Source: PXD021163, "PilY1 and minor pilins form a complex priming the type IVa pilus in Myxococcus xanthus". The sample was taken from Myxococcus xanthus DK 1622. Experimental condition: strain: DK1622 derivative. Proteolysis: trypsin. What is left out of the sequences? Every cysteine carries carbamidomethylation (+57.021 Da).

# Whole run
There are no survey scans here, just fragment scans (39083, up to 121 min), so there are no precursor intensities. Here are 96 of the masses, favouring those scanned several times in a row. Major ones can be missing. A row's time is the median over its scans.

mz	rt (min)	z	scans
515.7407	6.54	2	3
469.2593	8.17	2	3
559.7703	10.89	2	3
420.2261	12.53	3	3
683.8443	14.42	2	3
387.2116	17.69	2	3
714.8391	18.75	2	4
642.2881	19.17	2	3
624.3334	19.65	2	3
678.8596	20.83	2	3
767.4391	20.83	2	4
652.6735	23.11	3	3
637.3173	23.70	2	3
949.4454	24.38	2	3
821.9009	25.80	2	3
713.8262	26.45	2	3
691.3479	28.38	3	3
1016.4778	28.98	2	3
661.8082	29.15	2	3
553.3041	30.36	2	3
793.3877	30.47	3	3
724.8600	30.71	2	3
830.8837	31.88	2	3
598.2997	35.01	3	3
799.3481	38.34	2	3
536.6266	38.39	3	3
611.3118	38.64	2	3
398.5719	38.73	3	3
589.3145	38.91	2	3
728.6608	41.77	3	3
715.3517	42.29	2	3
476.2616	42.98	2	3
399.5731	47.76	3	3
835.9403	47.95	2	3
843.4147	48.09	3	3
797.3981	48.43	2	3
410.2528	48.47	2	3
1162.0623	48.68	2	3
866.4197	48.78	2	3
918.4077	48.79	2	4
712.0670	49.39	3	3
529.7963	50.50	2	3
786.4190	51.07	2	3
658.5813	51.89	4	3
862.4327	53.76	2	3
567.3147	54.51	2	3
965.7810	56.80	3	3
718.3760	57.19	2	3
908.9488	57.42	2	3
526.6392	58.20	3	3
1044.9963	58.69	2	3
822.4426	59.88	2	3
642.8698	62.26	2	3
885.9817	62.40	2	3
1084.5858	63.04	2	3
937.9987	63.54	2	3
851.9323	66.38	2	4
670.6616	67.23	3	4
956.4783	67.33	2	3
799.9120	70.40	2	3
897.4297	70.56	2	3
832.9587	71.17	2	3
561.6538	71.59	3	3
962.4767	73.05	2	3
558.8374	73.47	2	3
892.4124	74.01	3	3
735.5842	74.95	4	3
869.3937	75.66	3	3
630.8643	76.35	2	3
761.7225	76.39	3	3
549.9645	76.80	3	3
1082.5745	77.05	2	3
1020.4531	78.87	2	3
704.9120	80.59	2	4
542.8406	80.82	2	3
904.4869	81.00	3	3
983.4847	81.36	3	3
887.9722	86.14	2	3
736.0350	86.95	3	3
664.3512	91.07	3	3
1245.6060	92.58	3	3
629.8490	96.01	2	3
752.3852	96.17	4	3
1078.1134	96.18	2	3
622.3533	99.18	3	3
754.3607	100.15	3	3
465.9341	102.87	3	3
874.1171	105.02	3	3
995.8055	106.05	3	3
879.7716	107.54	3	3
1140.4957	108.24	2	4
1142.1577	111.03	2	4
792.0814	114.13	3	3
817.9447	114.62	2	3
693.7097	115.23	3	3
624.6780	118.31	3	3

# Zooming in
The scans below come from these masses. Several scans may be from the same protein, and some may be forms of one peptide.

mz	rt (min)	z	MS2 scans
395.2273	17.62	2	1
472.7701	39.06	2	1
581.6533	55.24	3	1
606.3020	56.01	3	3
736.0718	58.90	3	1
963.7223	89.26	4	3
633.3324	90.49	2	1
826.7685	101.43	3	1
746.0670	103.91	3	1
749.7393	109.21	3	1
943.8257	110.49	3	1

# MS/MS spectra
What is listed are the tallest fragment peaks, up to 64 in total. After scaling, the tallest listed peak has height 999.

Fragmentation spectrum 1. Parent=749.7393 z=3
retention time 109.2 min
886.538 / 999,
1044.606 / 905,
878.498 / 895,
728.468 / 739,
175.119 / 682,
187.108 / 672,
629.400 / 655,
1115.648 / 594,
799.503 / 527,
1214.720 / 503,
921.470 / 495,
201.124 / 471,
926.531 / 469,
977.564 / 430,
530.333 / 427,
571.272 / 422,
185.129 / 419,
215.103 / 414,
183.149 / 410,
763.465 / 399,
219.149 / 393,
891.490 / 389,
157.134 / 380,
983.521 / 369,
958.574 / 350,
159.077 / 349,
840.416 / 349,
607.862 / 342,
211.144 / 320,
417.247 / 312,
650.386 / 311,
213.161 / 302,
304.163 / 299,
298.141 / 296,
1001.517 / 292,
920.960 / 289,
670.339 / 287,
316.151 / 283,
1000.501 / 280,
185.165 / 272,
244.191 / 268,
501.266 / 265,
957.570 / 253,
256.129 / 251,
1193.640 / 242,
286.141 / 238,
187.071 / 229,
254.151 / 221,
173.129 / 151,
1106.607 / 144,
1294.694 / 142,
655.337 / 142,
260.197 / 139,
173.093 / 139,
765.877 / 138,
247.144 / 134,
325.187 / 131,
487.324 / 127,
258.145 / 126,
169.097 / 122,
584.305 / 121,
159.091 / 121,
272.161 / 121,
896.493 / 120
Ion assignments:
  175.119 y1 +R
  304.163 y2 +E
  417.247 y3 +L
  530.333 y4 +L
  629.400 y5 +V
  728.468 y6 +V
  799.503 y7 +A
  886.538 y8 +S
  957.570 y9 +A
  1044.606 y10 +S
  1115.648 y11 +A
  185.129 b2 +LA
  272.161 b3 +S
  254.151 b3-H2O
  325.187 b4-H2O
  584.305 b7-H2O
  655.337 b8-H2O
  896.493 b10-H2O
  983.521 b11-H2O
  157.134 a2
  258.145 int(SAV)
First choice: LASATASALQSMASASAVVLLER - confident, 99%
Protein: diguanylate cyclase (MXAN_4463, Q1D3Y9)
Probably mixed in: ADVPASLSDVTSEVDIYNLLK (3+), giving b2 187.071, y2 260.197, b3 286.141, y4 487.324, y5 650.386, y7 878.498, y8 977.564, y9 1106.607, y10 1193.640, y11 1294.694

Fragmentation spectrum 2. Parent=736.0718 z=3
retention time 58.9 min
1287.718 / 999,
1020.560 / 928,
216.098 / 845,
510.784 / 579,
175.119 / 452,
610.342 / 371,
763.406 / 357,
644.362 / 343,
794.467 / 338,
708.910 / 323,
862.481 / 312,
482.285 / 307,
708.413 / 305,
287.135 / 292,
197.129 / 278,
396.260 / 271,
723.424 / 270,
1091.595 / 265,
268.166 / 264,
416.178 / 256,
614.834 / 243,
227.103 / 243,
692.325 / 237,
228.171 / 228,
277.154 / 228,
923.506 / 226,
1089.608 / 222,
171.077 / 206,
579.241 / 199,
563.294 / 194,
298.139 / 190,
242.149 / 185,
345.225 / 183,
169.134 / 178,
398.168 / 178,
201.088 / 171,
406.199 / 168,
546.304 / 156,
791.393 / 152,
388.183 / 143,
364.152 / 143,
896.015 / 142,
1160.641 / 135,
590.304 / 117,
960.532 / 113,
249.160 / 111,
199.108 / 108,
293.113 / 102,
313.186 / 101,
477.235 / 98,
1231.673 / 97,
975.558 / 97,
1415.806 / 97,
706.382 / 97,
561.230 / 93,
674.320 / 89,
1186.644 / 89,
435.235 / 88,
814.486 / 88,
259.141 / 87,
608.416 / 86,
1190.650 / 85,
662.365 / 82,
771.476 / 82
Ion assignments:
  175.119 y1 +R
  345.225 y3 +AV
  482.285 y4 +H
  610.342 y5 +Q
  723.424 y6 +L
  794.467 y7 +A
  923.506 y8 +E
  1020.560 y9 +P
  510.784 y9^2+
  1091.595 y10 +A
  546.304 y10^2+
  1287.718 y12 +PV
  644.362 y12^2+
  1415.806 y13 +K
  708.413 y13^2+
  814.486 y15^2+ +LV
  896.015 y16^2+ +Y
  960.532 y17^2+ +E
  216.098 b3 +SGA
  287.135 b4 +A
  416.178 b5 +E
  579.241 b6 +Y
  692.325 b7 +L
  791.393 b8 +V
  1186.644 b12
  398.168 b5-H2O
  561.230 b6-H2O
  674.320 b7-H2O
  259.141 a4
  388.183 a5
  169.134 int(PV-CO)
  197.129 int(PV)
  199.108 int(PE-CO)
  201.088 int(AE)
  227.103 int(PE)
  228.171 int(VK)
  242.149 int(LQ)
  249.160 int(YL-CO)
  268.166 int(PVA)
  277.154 int(YL)
  293.113 int(EY)
  298.139 int(APE)
  313.186 int(ALQ)
  364.152 int(AEY)
  396.260 int(KPVA)
  406.199 int(EYL)
  477.235 int(AEYL)
  708.910 y13^2+ 13C
First choice: SGAAEYLVKPVAPEALQHAVR - confident, 99%
Protein: diguanylate cyclase (MXAN_4463, Q1D3Y9)

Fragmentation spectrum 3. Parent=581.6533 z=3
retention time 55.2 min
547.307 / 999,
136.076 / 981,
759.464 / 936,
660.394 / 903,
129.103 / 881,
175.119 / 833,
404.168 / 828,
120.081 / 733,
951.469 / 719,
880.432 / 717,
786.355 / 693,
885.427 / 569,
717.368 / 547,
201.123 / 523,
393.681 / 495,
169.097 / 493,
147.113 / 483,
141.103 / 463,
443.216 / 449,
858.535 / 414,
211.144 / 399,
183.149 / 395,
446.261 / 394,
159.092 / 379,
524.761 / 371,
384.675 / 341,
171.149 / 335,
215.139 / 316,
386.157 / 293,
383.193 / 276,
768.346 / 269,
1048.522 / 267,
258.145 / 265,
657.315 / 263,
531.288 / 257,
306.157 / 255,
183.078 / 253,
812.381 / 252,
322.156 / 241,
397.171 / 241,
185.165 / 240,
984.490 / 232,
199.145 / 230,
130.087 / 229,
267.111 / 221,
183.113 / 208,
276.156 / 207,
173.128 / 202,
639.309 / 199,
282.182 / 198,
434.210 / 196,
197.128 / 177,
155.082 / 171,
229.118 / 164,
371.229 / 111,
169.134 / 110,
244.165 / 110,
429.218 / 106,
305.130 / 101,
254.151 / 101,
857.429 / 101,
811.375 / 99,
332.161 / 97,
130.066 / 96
Ion assignments:
  147.113 y1 +K
  276.156 y2 +E
  446.261 y4 +GL
  547.307 y5 +T
  660.394 y6 +I
  759.464 y7 +V
  858.535 y8 +V
  267.111 b2 +EH
  404.168 b3 +H
  657.315 b6 +PGV
  786.355 b7 +E
  393.681 b7^2+
  885.427 b8 +V
  443.216 b8^2+
  984.490 b9 +V
  129.103 y1-H2O
  130.087 y1-NH3
  258.145 y2-H2O
  130.066 y2-NH3^2+
  371.229 y3-H2O
  386.157 b3-H2O
  768.346 b7-H2O
  384.675 b7-H2O^2+
  434.210 b8-H2O^2+
  857.429 a8
  155.082 int(PG)
  171.149 int(VV-CO)
  197.128 int(IT-H2O)
  199.145 int(VV)
  201.123 int(VE-CO)
  215.139 int(IT)
  229.118 int(VE)
  254.151 int(PGV)
  383.193 int(PGVE)
First choice: EHHPGVEVVVITGLEK - confident, 99%
Protein: diguanylate cyclase (MXAN_4463, Q1D3Y9)

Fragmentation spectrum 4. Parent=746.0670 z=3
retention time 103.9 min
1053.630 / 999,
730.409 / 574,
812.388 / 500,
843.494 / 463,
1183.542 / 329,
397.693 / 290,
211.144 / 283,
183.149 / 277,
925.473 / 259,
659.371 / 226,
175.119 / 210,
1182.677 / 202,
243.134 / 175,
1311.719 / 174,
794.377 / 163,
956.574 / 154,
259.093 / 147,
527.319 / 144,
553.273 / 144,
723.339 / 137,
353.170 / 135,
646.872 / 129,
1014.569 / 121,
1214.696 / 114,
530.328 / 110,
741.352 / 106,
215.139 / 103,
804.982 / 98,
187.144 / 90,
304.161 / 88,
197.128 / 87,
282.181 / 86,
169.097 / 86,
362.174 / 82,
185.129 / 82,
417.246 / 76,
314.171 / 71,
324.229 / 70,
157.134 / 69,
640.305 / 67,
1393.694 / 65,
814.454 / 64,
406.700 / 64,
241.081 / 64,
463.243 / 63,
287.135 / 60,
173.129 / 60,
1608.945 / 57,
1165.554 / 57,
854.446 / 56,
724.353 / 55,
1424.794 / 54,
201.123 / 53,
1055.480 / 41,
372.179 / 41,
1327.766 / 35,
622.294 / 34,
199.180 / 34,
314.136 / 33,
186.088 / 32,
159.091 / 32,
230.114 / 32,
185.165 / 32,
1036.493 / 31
Ion assignments:
  175.119 y1 +R
  304.161 y2 +E
  417.246 y3 +I
  530.328 y4 +L
  659.371 y5 +E
  730.409 y6 +A
  843.494 y7 +I
  956.574 y8 +L
  1053.630 y9 +P
  527.319 y9^2+
  1182.677 y10 +E
  1311.719 y11 +E
  1424.794 y12 +L
  553.273 b6
  640.305 b7 +S
  741.352 b8 +T
  812.388 b9 +A
  406.700 b9^2+
  925.473 b10 +L
  463.243 b10^2+
  1393.694 b14
  287.135 y2-NH3
  622.294 b7-H2O
  723.339 b8-H2O
  362.174 b8-H2O^2+
  794.377 b9-H2O
  397.693 b9-H2O^2+
  1165.554 b12-H2O
  157.134 int(AL-CO)
  173.129 int(LS-CO)
  183.149 int(PL-CO)
  185.129 int(AL)
  201.123 int(LS)
  211.144 int(PL)
  241.081 int(EE-H2O)
  243.134 int(LE)
  259.093 int(EE)
  314.171 int(ALE)
  324.229 int(PLI)
  372.179 int(LEE)
First choice: HGTSGLSTALEEPLIAELIER - confident, 99%
Protein: diguanylate cyclase (MXAN_4463, Q1D3Y9)
Probably mixed in: LTANTQPAILTVSLAAHAVFAK (3+), giving b2 215.139, y8 814.454, y10 1014.569, y12 1214.696, y13 1327.766, y16 1608.945

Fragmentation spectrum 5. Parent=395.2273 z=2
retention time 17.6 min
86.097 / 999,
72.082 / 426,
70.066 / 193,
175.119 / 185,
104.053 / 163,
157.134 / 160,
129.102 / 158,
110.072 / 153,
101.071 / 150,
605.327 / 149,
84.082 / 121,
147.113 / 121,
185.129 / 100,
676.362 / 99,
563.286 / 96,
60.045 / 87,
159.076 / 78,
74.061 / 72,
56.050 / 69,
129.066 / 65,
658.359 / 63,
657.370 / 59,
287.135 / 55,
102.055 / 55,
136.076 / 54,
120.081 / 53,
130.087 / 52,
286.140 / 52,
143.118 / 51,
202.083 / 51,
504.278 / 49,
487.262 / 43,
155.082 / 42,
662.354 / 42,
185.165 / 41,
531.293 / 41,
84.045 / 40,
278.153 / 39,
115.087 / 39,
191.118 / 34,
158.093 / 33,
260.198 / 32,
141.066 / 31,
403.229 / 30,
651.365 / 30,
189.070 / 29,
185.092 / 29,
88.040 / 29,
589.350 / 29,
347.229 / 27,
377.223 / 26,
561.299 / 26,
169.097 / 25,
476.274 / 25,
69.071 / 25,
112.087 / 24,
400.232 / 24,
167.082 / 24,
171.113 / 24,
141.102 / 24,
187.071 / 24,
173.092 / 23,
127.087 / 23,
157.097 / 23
Ion assignments:
  175.119 y1 +R
  403.229 y3 +LD
  504.278 y4 +T
  605.327 y5 +T
  676.362 y6 +A
  185.129 b2 +IA
  158.093 y1-NH3
  157.134 a2
  74.061 immonium T
  86.097 immonium L/I
  88.040 immonium D
  112.087 immonium R-NH3
First choice: IATTLDR - confident, 99%
Protein: diguanylate cyclase (MXAN_4463, Q1D3Y9)

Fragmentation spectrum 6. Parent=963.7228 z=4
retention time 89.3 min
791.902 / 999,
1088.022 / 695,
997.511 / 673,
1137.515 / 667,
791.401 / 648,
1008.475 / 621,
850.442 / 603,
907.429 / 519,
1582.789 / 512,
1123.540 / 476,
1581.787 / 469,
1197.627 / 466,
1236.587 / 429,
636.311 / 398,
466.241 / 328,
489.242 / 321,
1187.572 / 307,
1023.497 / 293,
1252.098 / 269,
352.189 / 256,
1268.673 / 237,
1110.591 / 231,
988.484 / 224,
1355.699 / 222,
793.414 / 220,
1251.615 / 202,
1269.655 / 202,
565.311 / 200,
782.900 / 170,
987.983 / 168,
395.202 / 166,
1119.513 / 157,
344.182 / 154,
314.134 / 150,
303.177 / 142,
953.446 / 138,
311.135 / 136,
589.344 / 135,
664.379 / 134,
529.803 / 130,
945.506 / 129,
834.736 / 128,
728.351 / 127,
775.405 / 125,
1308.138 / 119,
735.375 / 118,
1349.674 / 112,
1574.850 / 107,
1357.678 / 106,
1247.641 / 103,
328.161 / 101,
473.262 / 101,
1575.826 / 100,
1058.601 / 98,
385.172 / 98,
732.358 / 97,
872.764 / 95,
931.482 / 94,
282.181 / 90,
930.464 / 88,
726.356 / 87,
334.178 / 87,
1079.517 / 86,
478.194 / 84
Ion assignments: no ion series assigned
First choice: unknown

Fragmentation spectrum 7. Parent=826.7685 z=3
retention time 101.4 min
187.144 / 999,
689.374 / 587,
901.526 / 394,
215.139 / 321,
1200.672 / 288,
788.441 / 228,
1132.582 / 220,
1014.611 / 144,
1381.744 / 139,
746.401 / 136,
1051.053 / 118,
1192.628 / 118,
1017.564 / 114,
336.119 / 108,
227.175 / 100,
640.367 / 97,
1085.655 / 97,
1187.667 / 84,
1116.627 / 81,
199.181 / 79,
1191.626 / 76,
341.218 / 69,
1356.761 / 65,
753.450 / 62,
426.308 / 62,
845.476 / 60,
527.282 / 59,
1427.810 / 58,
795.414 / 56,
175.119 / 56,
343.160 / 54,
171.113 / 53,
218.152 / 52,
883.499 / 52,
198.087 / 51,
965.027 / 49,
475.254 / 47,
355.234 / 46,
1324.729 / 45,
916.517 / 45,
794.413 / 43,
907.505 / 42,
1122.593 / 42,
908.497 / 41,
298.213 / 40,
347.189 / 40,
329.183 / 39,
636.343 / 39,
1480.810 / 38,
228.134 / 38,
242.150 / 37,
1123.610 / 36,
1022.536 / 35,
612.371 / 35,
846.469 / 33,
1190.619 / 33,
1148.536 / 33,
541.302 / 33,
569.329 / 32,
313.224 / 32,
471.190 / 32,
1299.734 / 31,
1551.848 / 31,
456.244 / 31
Ion assignments:
  218.152 y2 +AK
  347.189 y3 +E
  475.254 y4 +Q
  689.374 y6 +TL
  746.401 y7 +G
  845.476 y8 +V
  916.517 y9 +A
  1017.564 y10 +T
  1116.627 y11 +V
  1187.667 y12 +A
  1324.729 y13 +H
  1381.744 y14 +G
  1480.810 y15 +V
  1551.848 y16 +A
  883.499 y18^2+ +LT
  965.027 y19^2+ +Y
  1022.536 y20^2+ +D
  1051.053 y21^2+ +G
  1132.582 y22^2+ +Y
  215.139 b2 +TL
  329.183 y3-H2O
  187.144 a2
  171.113 int(AV)
  228.134 int(AVG)
  242.150 int(LQ)
  336.119 int(YGD)
First choice: TLYGDYLTAVGHAVTAVGTLQEAK - confident, 99%
Protein: diguanylate cyclase (MXAN_4463, Q1D3Y9)
Probably mixed in: LLAGVDAILVPGGFGVR (2+), giving y1 175.119, b2 227.175, b3 298.213, b4 355.234, b6 569.329, b7 640.367, b8 753.450, y8 788.441, y9 901.526, y10 1014.611, y11 1085.655, y12 1200.672, y14 1356.761, y15 1427.810

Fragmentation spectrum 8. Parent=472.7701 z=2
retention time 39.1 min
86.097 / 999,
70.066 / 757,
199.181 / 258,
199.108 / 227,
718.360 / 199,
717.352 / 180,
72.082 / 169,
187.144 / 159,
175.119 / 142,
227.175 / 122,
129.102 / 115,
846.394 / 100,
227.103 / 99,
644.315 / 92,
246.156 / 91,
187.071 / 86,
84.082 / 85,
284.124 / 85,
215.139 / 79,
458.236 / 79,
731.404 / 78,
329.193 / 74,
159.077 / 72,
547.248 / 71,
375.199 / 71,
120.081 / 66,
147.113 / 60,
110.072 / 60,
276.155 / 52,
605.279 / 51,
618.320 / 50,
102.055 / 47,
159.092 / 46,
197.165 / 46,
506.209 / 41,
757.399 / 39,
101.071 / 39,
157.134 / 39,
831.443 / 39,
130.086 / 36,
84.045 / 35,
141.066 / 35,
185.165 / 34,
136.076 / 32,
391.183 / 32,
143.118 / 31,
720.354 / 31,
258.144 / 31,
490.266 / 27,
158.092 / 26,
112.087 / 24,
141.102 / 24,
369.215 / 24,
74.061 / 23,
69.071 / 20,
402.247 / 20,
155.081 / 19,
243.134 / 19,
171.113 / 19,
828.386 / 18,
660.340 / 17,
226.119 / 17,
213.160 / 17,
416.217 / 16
Ion assignments:
  147.113 y1 +K
  276.155 y2 +E
  391.183 y3 +D
  506.209 y4 +D
  605.279 y5 +V
  718.360 y6 +L
  831.443 y7 +L
  227.175 b2 +IL
  129.102 y1-H2O
  130.086 y1-NH3
  258.144 y2-H2O
  199.181 a2
  72.082 immonium V
  84.045 immonium E-H2O
  84.082 immonium K-NH3
  86.097 immonium L/I
  102.055 immonium E
First choice: ILLVDDEK - confident, 99%
Protein: diguanylate cyclase (MXAN_4463, Q1D3Y9)
Probably mixed in: GELWEGPR (2+), giving y1 175.119, b2 187.071, y3 329.193, y4 458.236, y5 644.315, y6 757.399

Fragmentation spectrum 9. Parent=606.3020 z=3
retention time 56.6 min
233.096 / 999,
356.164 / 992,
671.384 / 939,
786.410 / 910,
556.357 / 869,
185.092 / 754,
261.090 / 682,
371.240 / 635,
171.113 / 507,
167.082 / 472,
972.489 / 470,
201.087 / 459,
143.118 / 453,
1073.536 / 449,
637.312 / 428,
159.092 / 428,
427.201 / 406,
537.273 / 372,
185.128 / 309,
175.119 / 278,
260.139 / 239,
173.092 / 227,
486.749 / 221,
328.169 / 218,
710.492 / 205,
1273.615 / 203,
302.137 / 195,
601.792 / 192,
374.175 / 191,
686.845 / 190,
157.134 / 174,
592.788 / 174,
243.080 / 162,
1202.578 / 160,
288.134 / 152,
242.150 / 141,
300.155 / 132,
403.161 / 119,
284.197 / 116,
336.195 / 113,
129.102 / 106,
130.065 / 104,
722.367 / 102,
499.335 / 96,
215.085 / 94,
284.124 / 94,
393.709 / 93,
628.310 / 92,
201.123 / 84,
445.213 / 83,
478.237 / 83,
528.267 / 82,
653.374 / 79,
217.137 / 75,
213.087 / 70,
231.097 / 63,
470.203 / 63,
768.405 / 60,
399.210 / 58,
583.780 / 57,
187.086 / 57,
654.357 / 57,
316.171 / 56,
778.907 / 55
Ion assignments:
  175.119 y1 +R
  242.150 b2 +QL
First choice: QLEQQVSELEEEVTR - tentative, 50%; other - tentative, 50%
Protein: Copper-binding protein MbnP-like domain-containing protein (BHS09_05040, A0AAE6FW32), if the peptide is right

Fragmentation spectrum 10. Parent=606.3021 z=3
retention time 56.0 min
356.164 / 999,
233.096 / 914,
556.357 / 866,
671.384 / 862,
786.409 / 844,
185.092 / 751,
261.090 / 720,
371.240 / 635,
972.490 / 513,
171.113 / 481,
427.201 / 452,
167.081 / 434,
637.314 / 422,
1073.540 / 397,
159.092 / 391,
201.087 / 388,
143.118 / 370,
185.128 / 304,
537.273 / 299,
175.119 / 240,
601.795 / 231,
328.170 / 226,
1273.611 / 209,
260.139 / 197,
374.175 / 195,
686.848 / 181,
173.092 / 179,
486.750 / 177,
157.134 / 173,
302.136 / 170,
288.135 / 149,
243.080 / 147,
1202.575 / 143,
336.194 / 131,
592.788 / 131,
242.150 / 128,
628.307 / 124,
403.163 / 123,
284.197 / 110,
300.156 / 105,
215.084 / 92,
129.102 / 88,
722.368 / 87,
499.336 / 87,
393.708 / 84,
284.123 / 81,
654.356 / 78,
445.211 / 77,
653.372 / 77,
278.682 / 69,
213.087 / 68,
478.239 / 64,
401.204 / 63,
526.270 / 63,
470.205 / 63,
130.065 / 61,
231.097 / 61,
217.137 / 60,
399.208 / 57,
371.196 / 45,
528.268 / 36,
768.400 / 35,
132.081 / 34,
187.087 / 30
Ion assignments:
  175.119 y1 +R
  242.150 b2 +QL
  371.196 b3 +E
First choice: QLEQQVSELEEEVTR - tentative, 45%; other - tentative, 55%
Protein: Copper-binding protein MbnP-like domain-containing protein (BHS09_05040, A0AAE6FW32), if the peptide is right

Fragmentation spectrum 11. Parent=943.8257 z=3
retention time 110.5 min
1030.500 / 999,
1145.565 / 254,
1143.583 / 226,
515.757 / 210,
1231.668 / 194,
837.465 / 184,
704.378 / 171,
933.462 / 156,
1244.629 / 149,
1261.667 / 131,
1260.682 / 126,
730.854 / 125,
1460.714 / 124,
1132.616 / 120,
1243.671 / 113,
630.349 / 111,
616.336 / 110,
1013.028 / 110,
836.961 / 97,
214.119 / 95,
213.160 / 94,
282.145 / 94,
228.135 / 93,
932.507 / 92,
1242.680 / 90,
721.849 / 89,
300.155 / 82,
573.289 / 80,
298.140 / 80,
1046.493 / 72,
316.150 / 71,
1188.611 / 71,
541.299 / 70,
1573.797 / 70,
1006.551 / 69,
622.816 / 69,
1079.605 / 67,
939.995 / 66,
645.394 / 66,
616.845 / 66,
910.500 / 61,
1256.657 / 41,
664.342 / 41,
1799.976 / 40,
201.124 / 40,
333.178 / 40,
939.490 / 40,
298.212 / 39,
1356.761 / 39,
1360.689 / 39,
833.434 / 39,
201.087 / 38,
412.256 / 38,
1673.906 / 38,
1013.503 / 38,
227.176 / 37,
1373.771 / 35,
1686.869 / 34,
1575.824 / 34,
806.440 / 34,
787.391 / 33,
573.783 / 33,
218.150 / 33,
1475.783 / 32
Ion assignments:
  704.378 y6
  933.462 y9 +GGD
  1030.500 y10 +P
  515.757 y10^2+
  1143.583 y11 +L
  1256.657 y12 +I
  201.087 b2 +EA
  1046.493 b10
  1145.565 b11 +V
  573.289 b11^2+
  1244.629 b12 +V
  622.816 b12^2+
  1460.714 b14 +TD
  730.854 b14^2+
  1573.797 b15 +L
  787.391 b15^2+
  1686.869 b16 +I
  1799.976 b17 +L
  664.342 b13-H2O^2+
  721.849 b14-H2O^2+
  939.995 b18-H2O^2+
  201.124 int(VT)
  213.160 int(VL)
  227.176 int(LI)
  298.140 int(VTD-H2O)
  316.150 int(VTD)
First choice: EALAGDRFDAVVTDLILPGGDGMEVLR - fairly confident, 90%
Protein: diguanylate cyclase (MXAN_4463, Q1D3Y9)

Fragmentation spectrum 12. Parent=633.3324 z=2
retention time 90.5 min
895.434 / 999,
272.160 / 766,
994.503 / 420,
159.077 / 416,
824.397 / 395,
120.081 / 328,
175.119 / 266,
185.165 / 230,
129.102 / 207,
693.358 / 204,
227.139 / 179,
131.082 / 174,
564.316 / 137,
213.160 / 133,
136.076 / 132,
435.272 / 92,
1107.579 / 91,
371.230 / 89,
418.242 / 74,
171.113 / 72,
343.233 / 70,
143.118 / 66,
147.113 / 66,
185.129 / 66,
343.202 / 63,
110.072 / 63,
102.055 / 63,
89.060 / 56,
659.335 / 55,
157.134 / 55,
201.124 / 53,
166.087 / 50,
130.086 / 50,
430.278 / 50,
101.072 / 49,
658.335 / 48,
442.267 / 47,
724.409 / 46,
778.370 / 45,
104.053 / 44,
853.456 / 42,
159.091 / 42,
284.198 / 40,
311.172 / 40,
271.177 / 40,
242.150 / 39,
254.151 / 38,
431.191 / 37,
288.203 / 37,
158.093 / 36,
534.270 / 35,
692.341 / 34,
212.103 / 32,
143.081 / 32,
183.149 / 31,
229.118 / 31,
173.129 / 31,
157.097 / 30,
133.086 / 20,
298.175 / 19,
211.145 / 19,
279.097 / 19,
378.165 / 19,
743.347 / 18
Ion assignments:
  175.119 y1 +R
  288.203 y2 +L
  435.272 y3 +F
  564.316 y4 +E
  693.358 y5 +E
  824.397 y6 +M
  895.434 y7 +A
  994.503 y8 +V
  1107.579 y9 +L
  159.077 b2 +SA
  272.160 b3 +L
  371.230 b4 +V
  442.267 b5 +A
  158.093 y1-NH3
  271.177 y2-NH3
  418.242 y3-NH3
  254.151 b3-H2O
  131.082 a2
  343.233 a4
  143.118 int(VA-CO)
  157.134 int(AL-CO)
  171.113 int(VA)
  185.129 int(AL)
  185.165 int(LV-CO)
  213.160 int(LV)
  284.198 int(ALV)
  102.055 immonium E
  104.053 immonium M
  120.081 immonium F
First choice: SALVAMEEFLR - confident, 99%
Protein: Competence lipoprotein ComL (MXAN_1998, Q1DAU0)

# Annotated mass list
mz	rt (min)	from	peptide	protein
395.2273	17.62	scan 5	IATTLDR	diguanylate cyclase (Q1D3Y9)
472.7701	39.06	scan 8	ILLVDDEK	diguanylate cyclase (Q1D3Y9)
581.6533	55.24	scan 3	EHHPGVEVVVITGLEK	diguanylate cyclase (Q1D3Y9)
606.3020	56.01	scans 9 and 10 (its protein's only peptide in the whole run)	QLEQQVSELEEEVTR (uncertain)	Copper-binding protein MbnP-like domain-containing protein (A0AAE6FW32), if the peptide is right (rests on one peptide)
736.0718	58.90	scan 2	SGAAEYLVKPVAPEALQHAVR	diguanylate cyclase (Q1D3Y9)
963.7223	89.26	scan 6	unknown	-
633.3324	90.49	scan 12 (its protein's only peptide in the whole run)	SALVAMEEFLR	Competence lipoprotein ComL (Q1DAU0) (rests on one peptide)
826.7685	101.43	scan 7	TLYGDYLTAVGHAVTAVGTLQEAK	diguanylate cyclase (Q1D3Y9)
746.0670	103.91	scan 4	HGTSGLSTALEEPLIAELIER	diguanylate cyclase (Q1D3Y9)
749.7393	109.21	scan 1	LASATASALQSMASASAVVLLER	diguanylate cyclase (Q1D3Y9)
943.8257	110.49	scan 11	EALAGDRFDAVVTDLILPGGDGMEVLR	diguanylate cyclase (Q1D3Y9)

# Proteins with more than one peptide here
- Scans 1, 2, 3, 4, 5, 7, 8 and 11: 8 peptides of diguanylate cyclase (MXAN_4463, Q1D3Y9). These scans cover residues 4-11, 15-65, 69-84, 94-114, 142-148, 151-173 and 182-202 of its 457 residues.